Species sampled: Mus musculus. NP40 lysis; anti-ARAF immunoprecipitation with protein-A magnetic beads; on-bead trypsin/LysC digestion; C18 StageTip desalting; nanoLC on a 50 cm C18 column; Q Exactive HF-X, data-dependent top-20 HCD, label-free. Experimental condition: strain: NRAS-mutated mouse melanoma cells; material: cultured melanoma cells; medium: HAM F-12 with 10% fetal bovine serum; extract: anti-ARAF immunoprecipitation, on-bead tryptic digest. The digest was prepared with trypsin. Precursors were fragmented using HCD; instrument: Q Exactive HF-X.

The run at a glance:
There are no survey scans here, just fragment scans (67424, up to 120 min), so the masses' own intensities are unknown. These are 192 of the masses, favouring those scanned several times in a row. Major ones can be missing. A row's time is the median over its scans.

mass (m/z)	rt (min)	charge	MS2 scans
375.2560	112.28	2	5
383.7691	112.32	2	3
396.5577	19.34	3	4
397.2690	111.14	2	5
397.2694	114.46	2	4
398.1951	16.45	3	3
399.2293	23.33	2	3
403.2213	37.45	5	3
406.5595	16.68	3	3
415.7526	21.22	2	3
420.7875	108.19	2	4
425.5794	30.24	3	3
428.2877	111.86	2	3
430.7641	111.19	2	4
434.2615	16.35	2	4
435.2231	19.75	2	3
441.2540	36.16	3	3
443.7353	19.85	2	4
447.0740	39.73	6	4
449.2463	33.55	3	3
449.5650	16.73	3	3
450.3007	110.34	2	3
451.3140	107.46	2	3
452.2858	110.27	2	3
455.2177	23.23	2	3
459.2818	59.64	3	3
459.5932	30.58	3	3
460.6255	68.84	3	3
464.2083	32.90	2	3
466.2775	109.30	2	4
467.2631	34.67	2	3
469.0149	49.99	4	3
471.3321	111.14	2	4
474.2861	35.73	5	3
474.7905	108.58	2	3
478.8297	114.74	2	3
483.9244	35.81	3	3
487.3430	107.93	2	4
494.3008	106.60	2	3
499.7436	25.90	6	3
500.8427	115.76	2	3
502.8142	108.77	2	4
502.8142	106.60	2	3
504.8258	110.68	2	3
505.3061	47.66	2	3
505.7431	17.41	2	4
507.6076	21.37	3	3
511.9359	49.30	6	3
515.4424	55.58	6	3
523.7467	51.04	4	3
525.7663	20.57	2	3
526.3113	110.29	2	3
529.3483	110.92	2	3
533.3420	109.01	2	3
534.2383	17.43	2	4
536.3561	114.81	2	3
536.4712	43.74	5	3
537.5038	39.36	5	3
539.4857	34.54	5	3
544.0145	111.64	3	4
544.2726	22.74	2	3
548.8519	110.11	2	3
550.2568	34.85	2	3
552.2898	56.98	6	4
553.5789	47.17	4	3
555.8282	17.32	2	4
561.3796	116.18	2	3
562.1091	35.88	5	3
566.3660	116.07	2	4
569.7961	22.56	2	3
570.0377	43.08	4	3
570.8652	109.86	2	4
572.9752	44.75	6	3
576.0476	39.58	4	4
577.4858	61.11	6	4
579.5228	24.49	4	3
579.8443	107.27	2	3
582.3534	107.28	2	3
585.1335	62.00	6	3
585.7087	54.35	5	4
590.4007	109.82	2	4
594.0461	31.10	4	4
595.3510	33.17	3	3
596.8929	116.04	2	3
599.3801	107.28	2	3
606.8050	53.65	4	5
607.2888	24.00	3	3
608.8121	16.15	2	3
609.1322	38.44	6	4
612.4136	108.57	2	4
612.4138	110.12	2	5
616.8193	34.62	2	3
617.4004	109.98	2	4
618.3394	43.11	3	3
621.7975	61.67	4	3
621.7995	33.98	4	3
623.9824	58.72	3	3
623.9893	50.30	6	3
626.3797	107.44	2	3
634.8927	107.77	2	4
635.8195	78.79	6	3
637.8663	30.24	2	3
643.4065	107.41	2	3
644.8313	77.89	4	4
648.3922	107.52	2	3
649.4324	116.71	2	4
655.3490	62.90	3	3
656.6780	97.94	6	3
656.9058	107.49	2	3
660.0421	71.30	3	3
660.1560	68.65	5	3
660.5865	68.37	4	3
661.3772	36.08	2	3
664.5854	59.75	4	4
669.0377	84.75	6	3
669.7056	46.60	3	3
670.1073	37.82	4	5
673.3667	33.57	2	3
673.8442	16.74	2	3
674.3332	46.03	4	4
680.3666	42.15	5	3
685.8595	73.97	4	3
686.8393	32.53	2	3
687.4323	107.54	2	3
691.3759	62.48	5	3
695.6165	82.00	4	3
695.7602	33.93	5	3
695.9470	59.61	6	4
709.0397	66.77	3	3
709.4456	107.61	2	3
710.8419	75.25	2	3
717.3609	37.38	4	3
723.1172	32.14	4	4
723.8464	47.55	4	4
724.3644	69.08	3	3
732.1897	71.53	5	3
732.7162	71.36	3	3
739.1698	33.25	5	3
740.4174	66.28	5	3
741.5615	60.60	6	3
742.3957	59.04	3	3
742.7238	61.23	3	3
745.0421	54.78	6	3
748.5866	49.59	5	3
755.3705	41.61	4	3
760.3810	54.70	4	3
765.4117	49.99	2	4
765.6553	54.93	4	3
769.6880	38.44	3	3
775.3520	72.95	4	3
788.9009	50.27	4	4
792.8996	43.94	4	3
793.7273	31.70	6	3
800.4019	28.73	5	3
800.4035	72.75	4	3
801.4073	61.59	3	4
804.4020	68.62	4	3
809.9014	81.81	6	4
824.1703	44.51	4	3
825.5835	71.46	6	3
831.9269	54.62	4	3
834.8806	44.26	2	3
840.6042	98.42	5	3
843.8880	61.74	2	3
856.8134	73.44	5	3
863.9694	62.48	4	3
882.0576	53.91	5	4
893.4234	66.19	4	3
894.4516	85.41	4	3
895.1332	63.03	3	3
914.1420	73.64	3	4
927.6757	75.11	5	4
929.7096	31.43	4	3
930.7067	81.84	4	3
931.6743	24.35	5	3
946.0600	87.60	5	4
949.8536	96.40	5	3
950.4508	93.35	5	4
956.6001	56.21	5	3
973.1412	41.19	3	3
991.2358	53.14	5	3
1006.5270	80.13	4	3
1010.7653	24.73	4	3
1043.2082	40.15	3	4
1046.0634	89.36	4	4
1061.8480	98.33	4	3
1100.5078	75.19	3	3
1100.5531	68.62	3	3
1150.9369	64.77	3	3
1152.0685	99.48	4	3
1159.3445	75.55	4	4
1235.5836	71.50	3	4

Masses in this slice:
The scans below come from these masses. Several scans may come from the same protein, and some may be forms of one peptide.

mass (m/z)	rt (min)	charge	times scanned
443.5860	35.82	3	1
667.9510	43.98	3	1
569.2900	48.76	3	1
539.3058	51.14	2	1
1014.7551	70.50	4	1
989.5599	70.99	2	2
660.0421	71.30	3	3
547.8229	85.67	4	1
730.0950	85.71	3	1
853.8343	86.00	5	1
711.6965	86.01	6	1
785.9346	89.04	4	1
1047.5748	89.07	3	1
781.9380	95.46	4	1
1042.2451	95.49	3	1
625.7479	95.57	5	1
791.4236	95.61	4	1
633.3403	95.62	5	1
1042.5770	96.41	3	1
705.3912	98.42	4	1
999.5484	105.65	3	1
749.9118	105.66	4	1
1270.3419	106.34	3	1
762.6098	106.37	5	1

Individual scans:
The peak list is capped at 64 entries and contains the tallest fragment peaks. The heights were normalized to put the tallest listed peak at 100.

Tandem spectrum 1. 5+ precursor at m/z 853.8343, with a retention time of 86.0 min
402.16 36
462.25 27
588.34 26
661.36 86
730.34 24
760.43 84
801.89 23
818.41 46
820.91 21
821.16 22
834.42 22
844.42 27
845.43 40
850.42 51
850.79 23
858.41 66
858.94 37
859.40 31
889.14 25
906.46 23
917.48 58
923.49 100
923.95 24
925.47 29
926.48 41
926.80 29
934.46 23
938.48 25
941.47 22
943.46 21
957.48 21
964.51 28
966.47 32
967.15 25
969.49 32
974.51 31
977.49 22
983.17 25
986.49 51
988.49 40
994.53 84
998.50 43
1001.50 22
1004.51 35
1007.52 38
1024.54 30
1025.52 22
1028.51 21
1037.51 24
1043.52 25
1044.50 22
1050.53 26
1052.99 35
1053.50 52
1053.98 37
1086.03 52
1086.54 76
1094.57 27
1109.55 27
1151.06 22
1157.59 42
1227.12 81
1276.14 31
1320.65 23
Marked peaks:
mz,ion
923.49,y7
661.36,y5
760.43,y6
994.53,y8
858.41,b7
917.48,y15(2+)
986.49,b8
850.42,precursor-NH3(5+)
1157.59,y9
926.48,y23(3+)
988.49,b16(2+)
1052.99,b17(2+)
1024.54,y17(2+)
462.25,y7(2+)
1109.55,b18(2+)
844.42,y14-H2O(2+)
730.34,b6
923.95,b15(2+)
1320.65,y10
801.89,b13(2+)
906.46,y7-NH3
977.49,y8-NH3
1151.06,b19-H2O(2+)
1044.50,b17-NH3(2+)
Candidate: FMNSHLQKPYEINLMEELTLKGVTQYYAYVTERQK (90%)
Source protein: Probable ATP-dependent RNA helicase DDX6 (Ddx6, P54823)

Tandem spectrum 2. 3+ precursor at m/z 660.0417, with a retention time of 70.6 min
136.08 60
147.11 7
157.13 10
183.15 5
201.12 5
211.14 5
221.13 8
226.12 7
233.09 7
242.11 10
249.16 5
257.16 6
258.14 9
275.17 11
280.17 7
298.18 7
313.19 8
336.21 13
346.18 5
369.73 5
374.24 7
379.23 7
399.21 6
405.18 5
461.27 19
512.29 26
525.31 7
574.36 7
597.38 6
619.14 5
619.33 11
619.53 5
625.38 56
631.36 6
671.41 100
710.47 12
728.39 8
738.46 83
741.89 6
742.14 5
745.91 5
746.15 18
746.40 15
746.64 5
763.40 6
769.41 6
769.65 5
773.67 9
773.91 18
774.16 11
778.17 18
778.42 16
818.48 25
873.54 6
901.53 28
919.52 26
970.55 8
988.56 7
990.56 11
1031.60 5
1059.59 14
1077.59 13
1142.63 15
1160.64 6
Marked peaks:
mz,ion
671.41,y6
738.46,b6
136.08,immonium Y
625.38,b5
901.53,b7
512.29,b4
919.52,y8
818.48,y7
461.27,y4
1142.63,b10-H2O
1059.59,b9
336.21,y6(2+)
1077.59,y10
710.47,a6
990.56,y9
275.17,y2
258.14,y2-NH3
970.55,b8-H2O
313.19,b5(2+)
988.56,b8
574.36,y5
525.31,internal-PLSVQ
147.11,y1
298.18,internal-PLS
280.17,internal-PLS-H2O
374.24,y3
873.54,a7
597.38,a5
399.21,b3
1160.64,b10
257.16,y2-H2O
201.12,internal-LS
183.15,internal-PL-CO
346.18,internal-TFP
369.73,b6(2+)
1031.60,a9
211.14,internal-PL
Candidate: NRQILLYSATFPLSVQK (99%)
Source protein: Probable ATP-dependent RNA helicase DDX6 (Ddx6, P54823)

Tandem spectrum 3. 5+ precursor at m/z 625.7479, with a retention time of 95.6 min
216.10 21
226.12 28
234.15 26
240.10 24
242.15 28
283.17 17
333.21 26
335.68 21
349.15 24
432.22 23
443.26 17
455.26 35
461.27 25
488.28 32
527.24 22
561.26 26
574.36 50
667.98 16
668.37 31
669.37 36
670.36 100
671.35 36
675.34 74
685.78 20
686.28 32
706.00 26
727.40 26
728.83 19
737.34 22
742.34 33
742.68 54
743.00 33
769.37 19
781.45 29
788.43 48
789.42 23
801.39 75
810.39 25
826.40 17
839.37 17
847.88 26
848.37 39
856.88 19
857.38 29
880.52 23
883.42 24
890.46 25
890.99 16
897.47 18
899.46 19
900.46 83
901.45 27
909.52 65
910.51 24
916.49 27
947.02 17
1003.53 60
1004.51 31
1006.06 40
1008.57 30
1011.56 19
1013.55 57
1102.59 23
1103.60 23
Marked peaks:
mz,ion
670.36,b6
900.46,b8
801.39,b7
1013.55,b9
574.36,y5
668.37,internal-PTRELA
226.12,b2-H2O
333.21,y3
234.15,y2
461.27,y4
789.42,b14-H2O(2+)
335.68,b6(2+)
443.26,y4-H2O
Candidate: KDNIQAMVIVPTRELALQVSQICIQVSK (90%)
Source protein: Probable ATP-dependent RNA helicase DDX6 (Ddx6, P54823)

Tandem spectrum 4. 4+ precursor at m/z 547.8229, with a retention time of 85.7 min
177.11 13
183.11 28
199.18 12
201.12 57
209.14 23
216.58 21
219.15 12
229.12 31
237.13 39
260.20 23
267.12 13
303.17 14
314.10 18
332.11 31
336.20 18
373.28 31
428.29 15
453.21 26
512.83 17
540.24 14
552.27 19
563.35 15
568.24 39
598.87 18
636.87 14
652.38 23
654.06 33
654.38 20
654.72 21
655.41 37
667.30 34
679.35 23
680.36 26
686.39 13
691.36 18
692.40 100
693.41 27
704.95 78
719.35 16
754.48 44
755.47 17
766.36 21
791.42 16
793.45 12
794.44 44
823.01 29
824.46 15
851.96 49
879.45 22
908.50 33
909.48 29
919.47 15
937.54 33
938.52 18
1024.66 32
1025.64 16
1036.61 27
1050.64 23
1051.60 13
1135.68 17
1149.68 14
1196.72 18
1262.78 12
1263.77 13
Marked peaks:
mz,ion
692.40,y19(3+)
704.95,y13(2+)
201.12,a2
794.44,b15(2+)
754.48,y14(2+)
237.13,internal-VH
655.41,y12(2+)
908.50,b17(2+)
654.06,y18(3+)
1024.66,y9
229.12,b2
332.11,internal-DDT
373.28,y3
823.01,y15(2+)
453.21,internal-DTVH
260.20,y2
652.38,internal-PGRILD
209.14,internal-VH-CO
879.45,b8
1196.72,y11
336.20,internal-VHV
598.87,y11(2+)
314.10,internal-DDT-H2O
512.83,y9(2+)
563.35,y10(2+)
Candidate: LDDTVHVVIATPGRILDLIK (99%)
Source protein: Probable ATP-dependent RNA helicase DDX6 (Ddx6, P54823)

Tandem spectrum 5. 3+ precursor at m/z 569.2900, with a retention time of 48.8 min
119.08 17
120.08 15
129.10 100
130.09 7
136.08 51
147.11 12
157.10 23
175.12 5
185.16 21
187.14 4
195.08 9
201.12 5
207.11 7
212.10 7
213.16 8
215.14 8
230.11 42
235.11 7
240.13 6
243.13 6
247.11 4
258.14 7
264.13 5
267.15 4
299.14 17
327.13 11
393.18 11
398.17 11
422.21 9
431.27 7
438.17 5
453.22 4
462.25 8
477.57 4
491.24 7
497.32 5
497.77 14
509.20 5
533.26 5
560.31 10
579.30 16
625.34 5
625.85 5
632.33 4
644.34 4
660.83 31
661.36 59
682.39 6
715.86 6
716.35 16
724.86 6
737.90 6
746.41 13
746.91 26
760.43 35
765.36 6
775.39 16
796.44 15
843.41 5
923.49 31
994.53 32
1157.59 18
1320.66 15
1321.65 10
Compared with scan 1, the neutral mass is about 2559.29 Da lighter. Shared peaks include scan 1's y5, y6, y7, y7(2+), y8, y9 and y10.
Marked peaks:
mz,ion
129.10,a2
661.36,y5
136.08,immonium Y
230.11,internal-TQ
760.43,y6
994.53,y8
923.49,y7
660.83,y10(2+)
157.10,b2
1157.59,y9
299.14,internal-YY-CO
579.30,y9(2+)
775.39,y12(2+)
716.35,b12(2+)
1320.66,y10
497.77,y8(2+)
147.11,y1
398.17,internal-YYA
393.18,internal-TQY
327.13,internal-YY
560.31,y4
462.25,y7(2+)
130.09,y1-NH3
258.14,b3
212.10,internal-TQ-H2O
207.11,internal-YA-CO
235.11,internal-YA
431.27,y3
765.36,b7-H2O
724.86,y11(2+)
240.13,b3-H2O
201.12,internal-VT
644.34,y5-NH3
Candidate: GVTQYYAYVTERQK (99%)
Source protein: Probable ATP-dependent RNA helicase DDX6 (Ddx6, P54823)

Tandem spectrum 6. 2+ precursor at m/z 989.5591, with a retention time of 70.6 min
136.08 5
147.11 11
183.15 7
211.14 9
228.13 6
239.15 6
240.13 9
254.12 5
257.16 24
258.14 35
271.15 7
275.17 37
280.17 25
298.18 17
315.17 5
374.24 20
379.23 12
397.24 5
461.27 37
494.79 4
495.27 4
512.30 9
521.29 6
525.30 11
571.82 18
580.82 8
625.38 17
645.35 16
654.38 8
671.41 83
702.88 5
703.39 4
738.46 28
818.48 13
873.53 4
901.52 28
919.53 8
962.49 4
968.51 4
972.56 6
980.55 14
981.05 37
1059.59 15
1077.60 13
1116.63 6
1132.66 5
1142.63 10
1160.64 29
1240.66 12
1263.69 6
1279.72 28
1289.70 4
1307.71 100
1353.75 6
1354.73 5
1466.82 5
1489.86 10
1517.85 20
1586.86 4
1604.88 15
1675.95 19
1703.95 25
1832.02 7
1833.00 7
The same neutral mass as scan 2, at another charge and at about the same time. Recurring here: scan 2's y1, y2, y3, y4, y6, y7, y8 and y10.
Marked peaks:
mz,ion
1307.71,b11
671.41,y6
981.05,precursor-NH3(2+)
461.27,y4
275.17,y2
258.14,y2-NH3
1160.64,b10
738.46,b6
1279.72,a11
901.52,b7
1703.95,b15
280.17,internal-PLS-H2O
257.16,y2-H2O
1517.85,b13
374.24,y3
1675.95,a15
571.82,b10-H2O(2+)
298.18,internal-PLS
625.38,b5
645.35,b11-H2O(2+)
1059.59,b9
1604.88,b14
980.55,precursor-H2O(2+)
818.48,y7
1077.60,y10
1240.66,y11
525.30,internal-PLSVQ
147.11,y1
1489.86,a13
1142.63,b10-H2O
512.30,b4
211.14,internal-PL
919.53,y8
654.38,y6-NH3
580.82,b10(2+)
183.15,internal-PL-CO
271.15,b2
1353.75,y12
972.56,y9-H2O
228.13,internal-VQ
521.29,b9-H2O(2+)
254.12,b2-NH3
136.08,immonium Y
315.17,internal-SVQ
397.24,internal-PLSV
702.88,b12(2+)
1466.82,y13
873.53,a7
494.79,b8(2+)
495.27,b4-NH3
1289.70,b11-H2O
1586.86,b14-H2O
Candidate: NRQILLYSATFPLSVQK (99%)
Source protein: Probable ATP-dependent RNA helicase DDX6 (Ddx6, P54823)

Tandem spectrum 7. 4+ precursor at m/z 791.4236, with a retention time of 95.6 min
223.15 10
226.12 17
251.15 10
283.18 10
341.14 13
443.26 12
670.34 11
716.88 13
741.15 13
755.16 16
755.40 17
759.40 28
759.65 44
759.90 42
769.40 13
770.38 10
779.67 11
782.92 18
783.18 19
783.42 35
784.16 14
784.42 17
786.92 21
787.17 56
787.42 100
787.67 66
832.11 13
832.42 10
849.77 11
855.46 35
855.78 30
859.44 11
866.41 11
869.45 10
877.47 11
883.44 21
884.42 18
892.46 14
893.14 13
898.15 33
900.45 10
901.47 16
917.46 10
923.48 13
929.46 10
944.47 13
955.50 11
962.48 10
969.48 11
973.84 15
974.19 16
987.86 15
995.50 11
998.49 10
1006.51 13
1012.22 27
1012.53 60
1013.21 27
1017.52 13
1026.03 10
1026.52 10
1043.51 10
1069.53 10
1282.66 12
Marked peaks: -
Candidate: no reliable match

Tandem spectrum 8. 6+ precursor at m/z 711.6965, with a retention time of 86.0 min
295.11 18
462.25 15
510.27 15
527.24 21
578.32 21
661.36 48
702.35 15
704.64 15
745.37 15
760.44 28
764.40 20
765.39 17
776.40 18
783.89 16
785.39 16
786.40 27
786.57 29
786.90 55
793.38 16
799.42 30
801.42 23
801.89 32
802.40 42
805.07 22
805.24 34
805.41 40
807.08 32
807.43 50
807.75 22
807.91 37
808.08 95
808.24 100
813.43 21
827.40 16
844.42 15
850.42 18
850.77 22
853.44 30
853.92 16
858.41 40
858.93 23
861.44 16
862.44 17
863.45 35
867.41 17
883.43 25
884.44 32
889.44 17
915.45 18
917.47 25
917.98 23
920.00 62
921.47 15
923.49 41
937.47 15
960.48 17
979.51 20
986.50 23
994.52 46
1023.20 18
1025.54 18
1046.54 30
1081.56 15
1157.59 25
The same neutral mass as scan 1, in a different charge state and at about the same time. Recurring here: scan 1's b13(2+), y5, y6, y7, y7(2+), y8, y9 and y15(2+).
Marked peaks:
mz,ion
661.36,y5
994.52,y8
802.40,b13(2+) M+1
923.49,y7
801.89,b13(2+)
807.08,y20(3+)
853.44,y14(2+)
760.44,y6
1157.59,y9
917.47,y15(2+)
986.50,b8
850.77,y21(3+)
915.45,b15-NH3(2+)
793.38,b13-NH3(2+)
844.42,y14-H2O(2+)
462.25,y7(2+)
Candidate: FMNSHLQKPYEINLMEELTLKGVTQYYAYVTERQK (90%)
Source protein: Probable ATP-dependent RNA helicase DDX6 (Ddx6, P54823)

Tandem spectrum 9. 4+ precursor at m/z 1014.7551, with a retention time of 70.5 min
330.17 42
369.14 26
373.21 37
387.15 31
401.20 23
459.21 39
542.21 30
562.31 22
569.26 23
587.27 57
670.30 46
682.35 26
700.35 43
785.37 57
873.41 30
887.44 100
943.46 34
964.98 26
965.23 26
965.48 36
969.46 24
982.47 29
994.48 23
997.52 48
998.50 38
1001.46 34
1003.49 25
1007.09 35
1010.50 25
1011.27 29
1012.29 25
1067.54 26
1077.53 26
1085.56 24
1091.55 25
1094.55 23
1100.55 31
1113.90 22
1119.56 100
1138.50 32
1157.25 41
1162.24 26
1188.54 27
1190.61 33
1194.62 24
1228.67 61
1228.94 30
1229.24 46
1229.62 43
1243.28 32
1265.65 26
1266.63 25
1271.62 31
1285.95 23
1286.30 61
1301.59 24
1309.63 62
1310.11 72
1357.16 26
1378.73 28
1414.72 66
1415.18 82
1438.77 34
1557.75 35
Marked peaks:
mz,ion
1119.56,y30(3+)
1309.63,y23(2+)
1228.67,b22(2+)
1286.30,y34(3+) M+1
587.27,b5
785.37,y7
670.30,y6-H2O
700.35,b6
330.17,b3
1157.25,y31(3+)
459.21,b4
373.21,y3
943.46,y25(3+)
1001.46,y9
1438.77,b13
1138.50,y10
387.15,internal-EEQ
1100.55,b10
1271.62,b34(3+)
873.41,y23(3+)
369.14,internal-EEQ-H2O
682.35,b6-H2O
1357.16,y24-H2O(2+)
1010.50,precursor-NH3(4+)
969.46,b9-H2O
1301.59,y11
569.26,b5-H2O
401.20,internal-LGTE
1285.95,y34(3+)
Candidate: SIEEQLGTEIKPIPSNIDKSLYVAEYHSEPAEDEKP (90%)
Source protein: Probable ATP-dependent RNA helicase DDX6 (Ddx6, P54823)

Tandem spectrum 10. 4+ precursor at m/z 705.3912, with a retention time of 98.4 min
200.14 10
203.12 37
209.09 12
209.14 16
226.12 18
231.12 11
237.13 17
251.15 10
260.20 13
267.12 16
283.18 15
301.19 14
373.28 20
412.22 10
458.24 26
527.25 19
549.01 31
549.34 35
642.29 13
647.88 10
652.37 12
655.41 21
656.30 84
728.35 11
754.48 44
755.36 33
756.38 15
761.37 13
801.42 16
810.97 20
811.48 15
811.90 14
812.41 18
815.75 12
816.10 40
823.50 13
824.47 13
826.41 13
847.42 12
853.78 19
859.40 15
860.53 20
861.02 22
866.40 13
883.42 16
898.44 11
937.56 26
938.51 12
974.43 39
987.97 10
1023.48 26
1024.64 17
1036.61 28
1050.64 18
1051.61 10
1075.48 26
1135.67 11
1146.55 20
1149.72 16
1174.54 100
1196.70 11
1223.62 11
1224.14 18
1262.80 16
Relative to scan 4, the neutral mass is about 630.27 Da heavier. The peaks in common include scan 4's y2, y3, y9, y12(2+) and y14(2+). Moved by the same mass, divided by the ion's charge: that scan's b2 to 859.40 (b7 here), b17(2+) to 1223.62 (b22(2+) here).
Marked peaks:
mz,ion
1174.54,b10
656.30,b11(2+)
754.48,y14(2+)
816.10,b22(3+)
974.43,b8
549.34,y15(3+) M+1
549.01,y15(3+)
1075.48,b9
655.41,y12(2+)
1146.55,a10
373.28,y3
853.78,b23(3+)
1024.64,y9
237.13,internal-VH
209.14,internal-VH-CO
859.40,b7
260.20,y2
847.42,b15(2+)
1223.62,b22(2+)
647.88,y23(4+)
Candidate: DDIMRLDDTVHVVIATPGRILDLIK (90%)
Source protein: Probable ATP-dependent RNA helicase DDX6 (Ddx6, P54823)

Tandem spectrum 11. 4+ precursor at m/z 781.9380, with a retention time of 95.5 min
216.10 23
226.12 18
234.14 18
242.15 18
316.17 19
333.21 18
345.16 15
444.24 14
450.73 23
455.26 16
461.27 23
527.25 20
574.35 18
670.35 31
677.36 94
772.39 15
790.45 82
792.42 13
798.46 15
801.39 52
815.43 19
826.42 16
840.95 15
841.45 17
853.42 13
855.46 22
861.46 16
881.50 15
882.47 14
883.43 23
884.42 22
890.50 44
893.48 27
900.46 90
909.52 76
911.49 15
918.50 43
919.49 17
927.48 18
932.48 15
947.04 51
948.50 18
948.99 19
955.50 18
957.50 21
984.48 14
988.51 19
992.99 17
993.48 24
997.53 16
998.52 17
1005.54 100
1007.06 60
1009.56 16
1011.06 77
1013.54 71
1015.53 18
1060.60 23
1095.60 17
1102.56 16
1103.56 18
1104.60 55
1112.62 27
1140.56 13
Same neutral mass as scan 3, at another charge and at about the same time. The peaks in common include scan 3's b6, b7, b8, b9, y2, y3, y4 and y5.
Marked peaks:
mz,ion
1005.54,y9
677.36,y6
900.46,b8
790.45,y7
1011.06,b18(2+)
1013.54,b9
1007.06,y18(2+)
1104.60,y10
801.39,b7
947.04,b17(2+)
890.50,b16(2+)
918.50,y8
670.35,b6
1112.62,b10
883.43,b8-NH3
461.27,y4
216.10,internal-SQ
450.73,b8(2+)
1060.60,b19(2+)
988.51,y9-NH3
242.15,internal-IQ
226.12,b2-H2O
234.14,y2
574.35,y5
333.21,y3
1095.60,b10-NH3
881.50,b16-H2O(2+)
345.16,internal-QIC
Candidate: KDNIQAMVIVPTRELALQVSQICIQVSK (99%)
Source protein: Probable ATP-dependent RNA helicase DDX6 (Ddx6, P54823)

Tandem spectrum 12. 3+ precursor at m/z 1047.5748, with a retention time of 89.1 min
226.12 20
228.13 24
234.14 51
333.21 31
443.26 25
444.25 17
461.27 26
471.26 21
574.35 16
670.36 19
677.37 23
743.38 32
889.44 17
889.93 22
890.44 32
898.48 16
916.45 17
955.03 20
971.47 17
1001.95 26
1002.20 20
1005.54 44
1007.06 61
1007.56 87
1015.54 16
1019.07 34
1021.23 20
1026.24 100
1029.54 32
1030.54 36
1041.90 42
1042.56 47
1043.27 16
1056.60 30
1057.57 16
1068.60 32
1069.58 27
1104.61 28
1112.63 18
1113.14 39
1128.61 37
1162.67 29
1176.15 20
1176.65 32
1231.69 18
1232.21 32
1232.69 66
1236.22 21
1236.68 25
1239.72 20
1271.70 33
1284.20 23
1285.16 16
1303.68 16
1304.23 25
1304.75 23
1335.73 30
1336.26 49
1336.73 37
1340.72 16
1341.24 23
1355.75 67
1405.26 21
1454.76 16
Compared with scan 11, this peptide measures about 15.98 Da heavier. Recurring here: that scan's y2, y3, y4, y5, y6, y9, y10 and y18(2+). Moved by the same mass, divided by the ion's charge: that scan's b8 to 916.45, b9 to 1029.54, b10 to 1128.61, b16(2+) to 898.48, b17(2+) to 955.03.
Marked peaks:
mz,ion
1026.24,precursor-CH4SO(3+)
1007.56,y18(2+) M+1
1232.69,y11
1007.06,y18(2+)
234.14,y2
1005.54,y9
1041.90,precursor-NH3(3+)
1113.14,y20(2+)
1128.61,b10
1030.54,b9 M+1
1019.07,b18(2+)
1271.70,y23(2+)
1029.54,b9
1176.65,b21(2+) M+1
1068.60,b19(2+)
333.21,y3
1056.60,y19(2+)
1335.73,y24(2+)
1162.67,y21(2+)
1104.61,y10
461.27,y4
443.26,y4-H2O
228.13,internal-NI
677.37,y6
1284.20,b23(2+)
471.26,b4
226.12,b2-H2O
955.03,b17(2+)
1176.15,b21(2+)
670.36,b6
444.25,y4-NH3
916.45,b8
1340.72,b24(2+)
574.35,y5
898.48,b16(2+)
Candidate: KDNIQAM(ox)VIVPTRELALQVSQICIQVSK (99%)
Source protein: Probable ATP-dependent RNA helicase DDX6 (Ddx6, P54823)

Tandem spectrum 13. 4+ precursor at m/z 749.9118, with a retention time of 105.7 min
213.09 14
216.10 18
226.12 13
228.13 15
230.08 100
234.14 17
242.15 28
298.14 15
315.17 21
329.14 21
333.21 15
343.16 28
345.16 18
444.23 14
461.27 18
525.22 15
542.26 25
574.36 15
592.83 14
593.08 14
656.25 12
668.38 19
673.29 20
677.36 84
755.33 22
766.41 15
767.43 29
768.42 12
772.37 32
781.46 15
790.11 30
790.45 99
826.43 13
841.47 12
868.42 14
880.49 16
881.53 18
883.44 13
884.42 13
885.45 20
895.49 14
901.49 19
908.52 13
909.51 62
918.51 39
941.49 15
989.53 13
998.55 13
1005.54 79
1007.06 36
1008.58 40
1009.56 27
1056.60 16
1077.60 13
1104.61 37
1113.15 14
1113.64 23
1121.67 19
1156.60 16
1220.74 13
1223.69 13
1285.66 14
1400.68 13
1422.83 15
Relative to scan 3, this peptide measures about 128.09 Da lighter. The peaks in common include that scan's y2, y3, y4 and y5. Shifted by that mass: scan 3's b7 to 673.29 (b6 here), b8 to 772.37 (b7 here), b9 to 885.45 (b8 here).
Marked peaks:
mz,ion
230.08,b2
790.45,y7
677.36,y6
1005.54,y9
918.51,y8
1104.61,y10
1007.06,y18(2+)
772.37,b7
343.16,b3
242.15,internal-IQ
542.26,b5
1113.64,y20(2+) M+1
755.33,b7-NH3
315.17,a3
885.45,b8
673.29,b6
901.49,y8-NH3
668.38,internal-PTRELA
216.10,internal-SQ
345.16,internal-QIC
461.27,y4
234.14,y2
1056.60,y19(2+)
228.13,internal-NI
574.36,y5
333.21,y3
868.42,b8-NH3
1113.15,y20(2+)
998.55,y18-NH3(2+)
826.43,b15(2+)
Candidate: DNIQAMVIVPTRELALQVSQICIQVSK (99%)
Source protein: Probable ATP-dependent RNA helicase DDX6 (Ddx6, P54823)

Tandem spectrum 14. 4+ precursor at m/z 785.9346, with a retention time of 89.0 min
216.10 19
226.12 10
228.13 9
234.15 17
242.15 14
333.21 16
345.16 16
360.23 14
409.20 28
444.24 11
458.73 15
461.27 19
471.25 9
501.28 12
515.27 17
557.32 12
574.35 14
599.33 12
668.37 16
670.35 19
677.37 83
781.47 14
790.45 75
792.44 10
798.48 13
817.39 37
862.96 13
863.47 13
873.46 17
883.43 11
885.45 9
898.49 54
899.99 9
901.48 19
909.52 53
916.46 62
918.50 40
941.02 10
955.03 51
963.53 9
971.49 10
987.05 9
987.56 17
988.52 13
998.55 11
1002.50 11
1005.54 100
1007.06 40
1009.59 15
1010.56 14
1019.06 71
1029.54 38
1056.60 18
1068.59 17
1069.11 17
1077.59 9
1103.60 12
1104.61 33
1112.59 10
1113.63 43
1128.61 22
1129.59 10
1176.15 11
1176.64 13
Same neutral mass as scan 12, in a different charge state and at about the same time. Recurring here: scan 12's y3, y4, y5, y6, y9, y10, y18(2+) and y19(2+).
Marked peaks:
mz,ion
1005.54,y9
677.37,y6
790.45,y7
1019.06,b18(2+)
916.46,b8
898.49,b16(2+)
955.03,b17(2+)
1007.06,y18(2+)
918.50,y8
1029.54,b9
817.39,b7
1104.61,y10
409.20,b7(2+)
1128.61,b10
670.35,b6
461.27,y4
901.48,y8-NH3
216.10,internal-SQ
1056.60,y19(2+)
1068.59,b19(2+)
515.27,b9(2+)
234.15,y2
333.21,y3
668.37,internal-PTRELA
345.16,internal-QIC
458.73,b8(2+)
574.35,y5
1010.56,b18-NH3(2+)
242.15,internal-IQ
988.52,y9-NH3
1103.60,b20-NH3(2+)
998.55,y18-NH3(2+)
1176.15,b21(2+)
226.12,b2-H2O
228.13,internal-NI
471.25,b4
Candidate: KDNIQAM(ox)VIVPTRELALQVSQICIQVSK (99%)
Source protein: Probable ATP-dependent RNA helicase DDX6 (Ddx6, P54823)

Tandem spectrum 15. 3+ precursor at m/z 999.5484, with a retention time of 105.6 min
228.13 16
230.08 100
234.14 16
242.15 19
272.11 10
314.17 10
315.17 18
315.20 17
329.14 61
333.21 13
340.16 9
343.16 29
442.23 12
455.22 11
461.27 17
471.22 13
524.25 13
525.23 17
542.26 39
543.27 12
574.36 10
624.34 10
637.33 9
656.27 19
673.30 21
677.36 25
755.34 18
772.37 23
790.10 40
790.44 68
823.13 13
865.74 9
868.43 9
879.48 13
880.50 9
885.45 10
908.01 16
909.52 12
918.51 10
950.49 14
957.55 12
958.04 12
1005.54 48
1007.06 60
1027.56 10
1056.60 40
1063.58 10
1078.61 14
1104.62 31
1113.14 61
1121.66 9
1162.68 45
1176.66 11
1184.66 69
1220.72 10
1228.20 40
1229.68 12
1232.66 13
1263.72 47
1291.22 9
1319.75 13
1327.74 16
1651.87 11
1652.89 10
The same neutral mass as scan 13, in a different charge state and at about the same time. Recurring here: scan 13's y6, y7, y8, y9, y10, y18(2+), y19(2+) and y20(2+).
Marked peaks:
mz,ion
230.08,b2
790.44,y7
1113.14,y20(2+)
1007.06,y18(2+)
1005.54,y9
1263.72,y23(2+)
1162.68,y21(2+)
1056.60,y19(2+)
1228.20,y22(2+)
542.26,b5
1104.62,y10
343.16,b3
677.36,y6
772.37,b7
673.30,b6
242.15,internal-IQ
656.27,b6-NH3
755.34,b7-NH3
315.17,a3
461.27,y4
525.23,b5-NH3
315.20,y3-H2O
234.14,y2
228.13,internal-NI
1327.74,y24(2+)
908.01,y16(2+)
524.25,b5-H2O
333.21,y3
471.22,b4
1232.66,y11
1651.87,b15
1063.58,b10-H2O
918.51,y8
314.17,internal-ELA
885.45,b8
574.36,y5
868.43,b8-NH3
Candidate: DNIQAMVIVPTRELALQVSQICIQVSK (99%)
Source protein: Probable ATP-dependent RNA helicase DDX6 (Ddx6, P54823)

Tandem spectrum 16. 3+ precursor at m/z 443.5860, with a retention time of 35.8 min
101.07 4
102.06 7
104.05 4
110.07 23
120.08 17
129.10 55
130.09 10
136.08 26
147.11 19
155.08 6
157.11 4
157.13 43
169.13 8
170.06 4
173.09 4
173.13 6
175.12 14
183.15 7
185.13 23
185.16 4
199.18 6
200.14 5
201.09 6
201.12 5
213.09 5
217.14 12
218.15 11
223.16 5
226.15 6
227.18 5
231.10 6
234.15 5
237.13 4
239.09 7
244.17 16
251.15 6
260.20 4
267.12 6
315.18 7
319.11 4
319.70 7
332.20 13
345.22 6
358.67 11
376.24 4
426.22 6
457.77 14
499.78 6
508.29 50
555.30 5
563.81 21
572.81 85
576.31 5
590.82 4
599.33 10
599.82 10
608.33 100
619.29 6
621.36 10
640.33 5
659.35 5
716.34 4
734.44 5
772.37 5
Marked peaks:
mz,ion
608.33,y10(2+)
572.81,y9(2+)
508.29,y8(2+)
157.13,a2
136.08,immonium Y
110.07,immonium H
185.13,b2
563.81,y9-H2O(2+)
175.12,y1
457.77,y7(2+)
599.82,y10-NH3(2+)
621.36,y5-NH3
599.33,y10-H2O(2+)
102.06,immonium E
319.70,y5(2+)
201.09,internal-AE
231.10,internal-ET
345.22,y3
499.78,y8-NH3(2+)
251.15,internal-LH
223.16,internal-LH-CO
734.44,y6-NH3
213.09,internal-ET-H2O
376.24,y6(2+)
157.11,y1-H2O
173.09,internal-AE-CO
Candidate: LAETYLHRIGR (99%)
Source protein: Probable ATP-dependent RNA helicase DDX6 (Ddx6, P54823)

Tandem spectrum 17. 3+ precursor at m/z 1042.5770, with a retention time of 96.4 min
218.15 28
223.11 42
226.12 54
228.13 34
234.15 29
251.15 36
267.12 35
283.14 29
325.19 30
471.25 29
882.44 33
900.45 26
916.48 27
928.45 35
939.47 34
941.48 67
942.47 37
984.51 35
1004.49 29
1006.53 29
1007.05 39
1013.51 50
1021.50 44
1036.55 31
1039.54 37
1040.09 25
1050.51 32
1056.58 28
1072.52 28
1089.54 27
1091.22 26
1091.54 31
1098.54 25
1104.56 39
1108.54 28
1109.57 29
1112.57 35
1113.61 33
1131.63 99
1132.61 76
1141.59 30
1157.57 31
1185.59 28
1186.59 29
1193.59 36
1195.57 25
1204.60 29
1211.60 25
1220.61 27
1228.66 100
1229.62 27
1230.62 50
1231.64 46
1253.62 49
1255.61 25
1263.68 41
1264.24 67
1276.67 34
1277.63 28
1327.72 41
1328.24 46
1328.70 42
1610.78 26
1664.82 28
Marked peaks: -
Candidate: no reliable match

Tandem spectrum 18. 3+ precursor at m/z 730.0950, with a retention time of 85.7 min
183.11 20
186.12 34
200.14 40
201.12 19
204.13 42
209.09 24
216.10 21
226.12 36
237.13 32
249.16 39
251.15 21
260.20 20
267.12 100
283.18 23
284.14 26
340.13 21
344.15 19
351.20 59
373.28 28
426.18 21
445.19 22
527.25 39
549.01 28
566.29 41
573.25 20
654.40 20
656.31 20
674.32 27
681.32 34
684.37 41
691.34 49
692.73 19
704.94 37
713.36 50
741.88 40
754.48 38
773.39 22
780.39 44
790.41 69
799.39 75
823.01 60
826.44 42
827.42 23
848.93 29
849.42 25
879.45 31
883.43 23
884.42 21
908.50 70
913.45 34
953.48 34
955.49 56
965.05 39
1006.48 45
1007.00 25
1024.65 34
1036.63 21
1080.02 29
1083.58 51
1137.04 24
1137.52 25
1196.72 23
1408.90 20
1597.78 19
Same neutral mass as scan 4, in a different charge state and at about the same time. Shared peaks include scan 4's b17(2+), y2, y3, y9, y11, y13(2+), y14(2+) and y15(2+).
Marked peaks:
mz,ion
908.50,b17(2+)
823.01,y15(2+)
780.39,b7
965.05,b18(2+)
754.48,y14(2+)
704.94,y13(2+)
1024.65,y9
681.32,b6
879.45,b8
373.28,y3
1196.72,y11
445.19,b4
260.20,y2
1408.90,y13
201.12,a2
344.15,b3
Candidate: LDDTVHVVIATPGRILDLIK (99%)
Source protein: Probable ATP-dependent RNA helicase DDX6 (Ddx6, P54823)

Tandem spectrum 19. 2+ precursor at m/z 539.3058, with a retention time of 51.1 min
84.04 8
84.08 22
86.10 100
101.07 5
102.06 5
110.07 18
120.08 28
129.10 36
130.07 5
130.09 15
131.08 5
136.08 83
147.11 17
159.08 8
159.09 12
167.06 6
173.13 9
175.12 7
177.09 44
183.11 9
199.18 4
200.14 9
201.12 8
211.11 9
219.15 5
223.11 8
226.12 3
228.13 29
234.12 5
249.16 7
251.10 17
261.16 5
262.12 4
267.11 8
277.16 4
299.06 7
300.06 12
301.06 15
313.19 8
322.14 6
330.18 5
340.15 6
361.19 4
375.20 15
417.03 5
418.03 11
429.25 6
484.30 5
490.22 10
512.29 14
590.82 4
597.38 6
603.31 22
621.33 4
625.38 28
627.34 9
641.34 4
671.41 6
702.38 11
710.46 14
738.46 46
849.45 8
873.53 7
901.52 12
Against scan 2, the neutral mass is about 900.51 Da lighter. Shared peaks include scan 2's b4, b5, b5(2+), b6 and b7. Moved by the same mass: scan 2's y10 to 177.09 (y2 here).
Marked peaks:
mz,ion
86.10,immonium L/I
136.08,immonium Y
738.46,b6
177.09,y2
625.38,b5
251.10,internal-YS
512.29,b4
710.46,a6
901.52,b7
84.04,immonium Q-NH3
159.08,y2-H2O
223.11,internal-YS-CO
313.19,b5(2+)
873.53,a7
249.16,internal-LY-CO
322.14,y3-H2O
340.15,y3
597.38,a5
484.30,a4
101.07,immonium Q
277.16,internal-LY
Candidate: NRQILLYSA (95%)
Source protein: Probable ATP-dependent RNA helicase DDX6 (Ddx6, P54823)

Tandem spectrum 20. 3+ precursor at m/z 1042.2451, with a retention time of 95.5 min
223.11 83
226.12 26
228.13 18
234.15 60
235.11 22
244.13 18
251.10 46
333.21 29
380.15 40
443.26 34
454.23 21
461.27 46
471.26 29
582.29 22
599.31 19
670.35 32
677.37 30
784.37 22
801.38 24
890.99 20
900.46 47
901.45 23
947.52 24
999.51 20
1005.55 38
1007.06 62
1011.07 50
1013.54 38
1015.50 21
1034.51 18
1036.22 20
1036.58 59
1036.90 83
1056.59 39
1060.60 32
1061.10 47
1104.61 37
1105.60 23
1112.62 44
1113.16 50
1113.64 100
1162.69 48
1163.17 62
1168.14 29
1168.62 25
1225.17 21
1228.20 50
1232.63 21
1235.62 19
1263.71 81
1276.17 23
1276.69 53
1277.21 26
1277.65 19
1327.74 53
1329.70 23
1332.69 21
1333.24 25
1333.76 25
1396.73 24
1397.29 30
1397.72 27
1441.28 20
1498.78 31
Same neutral mass as scan 11, at another charge and at about the same time. Recurring here: scan 11's b19(2+), y2, y3, y4, y6, y9, y10 and y18(2+).
Marked peaks:
mz,ion
1263.71,y23(2+)
1007.06,y18(2+)
234.15,y2
1036.58,precursor-NH3(3+)
1327.74,y24(2+)
1113.16,y20(2+)
1011.07,b18(2+)
1228.20,y22(2+)
1162.69,y21(2+)
1061.10,b19(2+) M+1
900.46,b8
461.27,y4
1112.62,b10
1056.59,y19(2+)
1013.54,b9
1005.55,y9
1104.61,y10
443.26,y4-H2O
1060.60,b19(2+)
670.35,b6
677.37,y6
471.26,b4
333.21,y3
1168.14,b21(2+)
226.12,b2-H2O
801.38,b7
1276.17,b23(2+)
582.29,b5-NH3
784.37,b7-NH3
454.23,b4-NH3
1441.28,y26(2+)
599.31,b5
228.13,internal-NI
244.13,b2
Candidate: KDNIQAMVIVPTRELALQVSQICIQVSK (99%)
Source protein: Probable ATP-dependent RNA helicase DDX6 (Ddx6, P54823)

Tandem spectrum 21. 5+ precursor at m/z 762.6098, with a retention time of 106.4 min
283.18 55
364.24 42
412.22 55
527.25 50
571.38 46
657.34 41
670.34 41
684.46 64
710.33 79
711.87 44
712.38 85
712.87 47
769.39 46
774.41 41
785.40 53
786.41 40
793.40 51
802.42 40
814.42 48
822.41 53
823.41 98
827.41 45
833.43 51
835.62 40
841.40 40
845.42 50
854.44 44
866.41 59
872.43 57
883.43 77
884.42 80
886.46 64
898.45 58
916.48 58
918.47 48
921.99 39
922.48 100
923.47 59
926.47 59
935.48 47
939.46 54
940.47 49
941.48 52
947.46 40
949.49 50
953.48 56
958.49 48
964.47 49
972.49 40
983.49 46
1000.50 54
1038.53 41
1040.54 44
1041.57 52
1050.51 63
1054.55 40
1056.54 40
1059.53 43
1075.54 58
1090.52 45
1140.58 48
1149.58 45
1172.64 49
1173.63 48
Marked peaks:
mz,ion
922.48,b8
823.41,b7
710.33,b6
684.46,y6
923.47,b24(3+)
1075.54,b19(2+)
412.22,b7(2+)
845.42,b15-NH3(2+)
1172.64,y10
1140.58,b20-NH3(2+)
571.38,y5
Candidate: VDHVQMIVLDEADKLLSQDFVQIMEDIILTLPK (90%)
Source protein: Probable ATP-dependent RNA helicase DDX6 (Ddx6, P54823)

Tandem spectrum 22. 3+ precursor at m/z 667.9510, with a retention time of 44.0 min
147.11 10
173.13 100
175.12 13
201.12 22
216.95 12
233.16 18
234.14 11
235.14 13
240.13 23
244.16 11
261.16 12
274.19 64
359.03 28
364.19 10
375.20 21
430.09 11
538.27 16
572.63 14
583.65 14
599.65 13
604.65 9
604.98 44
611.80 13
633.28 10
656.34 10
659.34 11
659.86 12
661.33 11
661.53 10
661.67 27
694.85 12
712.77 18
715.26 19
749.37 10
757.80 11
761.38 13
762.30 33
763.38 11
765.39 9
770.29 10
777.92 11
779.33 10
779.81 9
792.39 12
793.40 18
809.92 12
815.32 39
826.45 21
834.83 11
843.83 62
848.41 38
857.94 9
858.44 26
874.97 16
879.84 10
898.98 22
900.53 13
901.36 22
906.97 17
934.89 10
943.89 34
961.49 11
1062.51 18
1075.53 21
Marked peaks:
mz,ion
173.13,a2
815.32,b14(2+)
943.89,b16(2+)
201.12,b2
901.36,y15(2+)
757.80,b13(2+)
244.16,y2
770.29,y13(2+)
364.19,b3
879.84,b15(2+)
934.89,b16-H2O(2+)
Candidate: SLYVAEYHSEPAEDEKP with a calcium ion in place of two protons (+37.947 Da) (unlocalised) (30%)
Source protein: Probable ATP-dependent RNA helicase DDX6 (Ddx6, P54823), if the peptide is right

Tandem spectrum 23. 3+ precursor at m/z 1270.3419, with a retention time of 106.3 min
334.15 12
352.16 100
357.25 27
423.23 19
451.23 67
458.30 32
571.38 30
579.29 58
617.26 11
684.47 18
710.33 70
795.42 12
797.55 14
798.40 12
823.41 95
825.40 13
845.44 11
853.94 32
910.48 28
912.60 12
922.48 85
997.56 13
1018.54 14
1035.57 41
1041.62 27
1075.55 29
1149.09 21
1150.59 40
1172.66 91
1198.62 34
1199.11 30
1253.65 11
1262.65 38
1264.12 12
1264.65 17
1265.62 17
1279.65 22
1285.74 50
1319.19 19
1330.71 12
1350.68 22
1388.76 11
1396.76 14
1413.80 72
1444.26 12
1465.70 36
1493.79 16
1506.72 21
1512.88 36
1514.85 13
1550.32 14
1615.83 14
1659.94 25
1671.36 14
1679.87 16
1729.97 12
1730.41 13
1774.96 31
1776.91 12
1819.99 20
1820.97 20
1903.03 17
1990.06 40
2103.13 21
Same neutral mass as scan 21, at another charge and at about the same time. Shared peaks include scan 21's b6, b7, b8, b19(2+), y5, y6 and y10.
Marked peaks:
mz,ion
352.16,b3
823.41,b7
1172.66,y10
922.48,b8
1413.80,y12
710.33,b6
451.23,b4
579.29,b5
1285.74,y11
1035.57,b9
1990.06,y17
1150.59,b10
1262.65,b22(2+)
1512.88,y13
1465.70,b13
1198.62,b21(2+)
853.94,b15(2+)
458.30,y4
1774.96,y15
571.38,y5
1075.55,b19(2+)
910.48,b16(2+)
1041.62,y9
357.25,y3
1659.94,y14
1279.65,b11
1350.68,b12
2103.13,y18
1149.09,b20(2+)
1506.72,b26(2+)
1319.19,b23(2+)
423.23,a4
684.47,y6
1903.03,y16
1264.65,precursor-NH3(3+)
1493.79,y26(2+)
797.55,y7
1396.76,y12-NH3
1671.36,y29-NH3(2+)
1018.54,b9-NH3
1444.26,y25(2+)
795.42,a7
334.15,b3-H2O
845.44,b15-NH3(2+)
1253.65,b22-H2O(2+)
Candidate: VDHVQMIVLDEADKLLSQDFVQIMEDIILTLPK (99%)
Source protein: Probable ATP-dependent RNA helicase DDX6 (Ddx6, P54823)

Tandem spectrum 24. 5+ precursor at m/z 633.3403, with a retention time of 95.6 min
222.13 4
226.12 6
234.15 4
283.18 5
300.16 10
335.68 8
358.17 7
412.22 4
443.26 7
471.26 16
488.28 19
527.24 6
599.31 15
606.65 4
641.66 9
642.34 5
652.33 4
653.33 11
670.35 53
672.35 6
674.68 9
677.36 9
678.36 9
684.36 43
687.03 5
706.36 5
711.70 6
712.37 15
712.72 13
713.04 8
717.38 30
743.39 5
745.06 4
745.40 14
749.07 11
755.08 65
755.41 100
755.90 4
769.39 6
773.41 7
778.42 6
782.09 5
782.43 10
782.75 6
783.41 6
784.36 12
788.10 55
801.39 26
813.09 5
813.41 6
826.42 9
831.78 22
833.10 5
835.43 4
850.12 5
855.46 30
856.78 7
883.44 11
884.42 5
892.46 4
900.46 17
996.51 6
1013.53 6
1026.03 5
Marked peaks:
mz,ion
755.41,y20(3+) M+1
755.08,y20(3+)
788.10,y21(3+)
670.35,b6
684.36,y18(3+)
717.38,y19(3+)
855.46,y23(3+)
801.39,b7
831.78,y22(3+)
900.46,b8
471.26,b4
599.31,b5
784.36,b7-NH3
883.44,b8-NH3
653.33,b6-NH3
300.16,b5(2+)
677.36,y6
335.68,b6(2+)
358.17,b3
443.26,y4-H2O
226.12,b2-H2O
996.51,b9-NH3
1026.03,y18(2+)
687.03,b18(3+)
606.65,b16(3+)
652.33,b6-H2O
222.13,y4-H2O(2+)
234.15,y2
Candidate: KDNIQAMVIVPTRELALQVSQICIQVSK + a calcium ion in place of two protons (+37.947 Da) (site open) (40%)
Source protein: Probable ATP-dependent RNA helicase DDX6 (Ddx6, P54823), if the peptide is right

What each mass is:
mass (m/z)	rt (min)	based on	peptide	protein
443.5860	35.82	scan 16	LAETYLHRIGR	Ddx6
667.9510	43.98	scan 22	SLYVAEYHSEPAEDEKP and a calcium ion in place of two protons (+37.947 Da), position not fixed by the fragments (only a guess)	Ddx6, if the peptide is right
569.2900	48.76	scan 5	GVTQYYAYVTERQK	Ddx6
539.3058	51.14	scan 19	NRQILLYSA	Ddx6
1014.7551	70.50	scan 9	SIEEQLGTEIKPIPSNIDKSLYVAEYHSEPAEDEKP	Ddx6
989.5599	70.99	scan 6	NRQILLYSATFPLSVQK	Ddx6
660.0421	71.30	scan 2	NRQILLYSATFPLSVQK	Ddx6
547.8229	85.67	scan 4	LDDTVHVVIATPGRILDLIK	Ddx6
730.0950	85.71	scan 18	LDDTVHVVIATPGRILDLIK	Ddx6
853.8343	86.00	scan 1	FMNSHLQKPYEINLMEELTLKGVTQYYAYVTERQK	Ddx6
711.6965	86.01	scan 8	FMNSHLQKPYEINLMEELTLKGVTQYYAYVTERQK	Ddx6
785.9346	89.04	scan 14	KDNIQAM(ox)VIVPTRELALQVSQICIQVSK	Ddx6
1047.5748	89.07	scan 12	KDNIQAM(ox)VIVPTRELALQVSQICIQVSK	Ddx6
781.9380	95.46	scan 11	KDNIQAMVIVPTRELALQVSQICIQVSK	Ddx6
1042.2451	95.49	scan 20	KDNIQAMVIVPTRELALQVSQICIQVSK	Ddx6
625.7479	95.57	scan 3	KDNIQAMVIVPTRELALQVSQICIQVSK	Ddx6
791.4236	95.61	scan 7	not assigned	-
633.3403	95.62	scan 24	KDNIQAMVIVPTRELALQVSQICIQVSK plus a calcium ion in place of two protons (+37.947 Da), site not determined (only a guess)	Ddx6, if the peptide is right
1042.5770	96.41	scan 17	not assigned	-
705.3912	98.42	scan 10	DDIMRLDDTVHVVIATPGRILDLIK	Ddx6
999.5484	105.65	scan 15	DNIQAMVIVPTRELALQVSQICIQVSK	Ddx6
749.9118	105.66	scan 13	DNIQAMVIVPTRELALQVSQICIQVSK	Ddx6
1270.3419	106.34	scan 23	VDHVQMIVLDEADKLLSQDFVQIMEDIILTLPK	Ddx6
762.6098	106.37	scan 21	VDHVQMIVLDEADKLLSQDFVQIMEDIILTLPK	Ddx6

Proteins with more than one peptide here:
- Scans 1, 2, 3, 4, 5, 6, 8, 9, 10, 11, 12, 13, 14, 15, 16, 18, 19, 20, 21 and 23: 11 peptides of Probable ATP-dependent RNA helicase DDX6 (Ddx6, P54823). These scans cover residues 162-189, 207-231, 237-321, 414-424 and 448-483 of its 483 residues. Scans 22 and 24 may belong here too.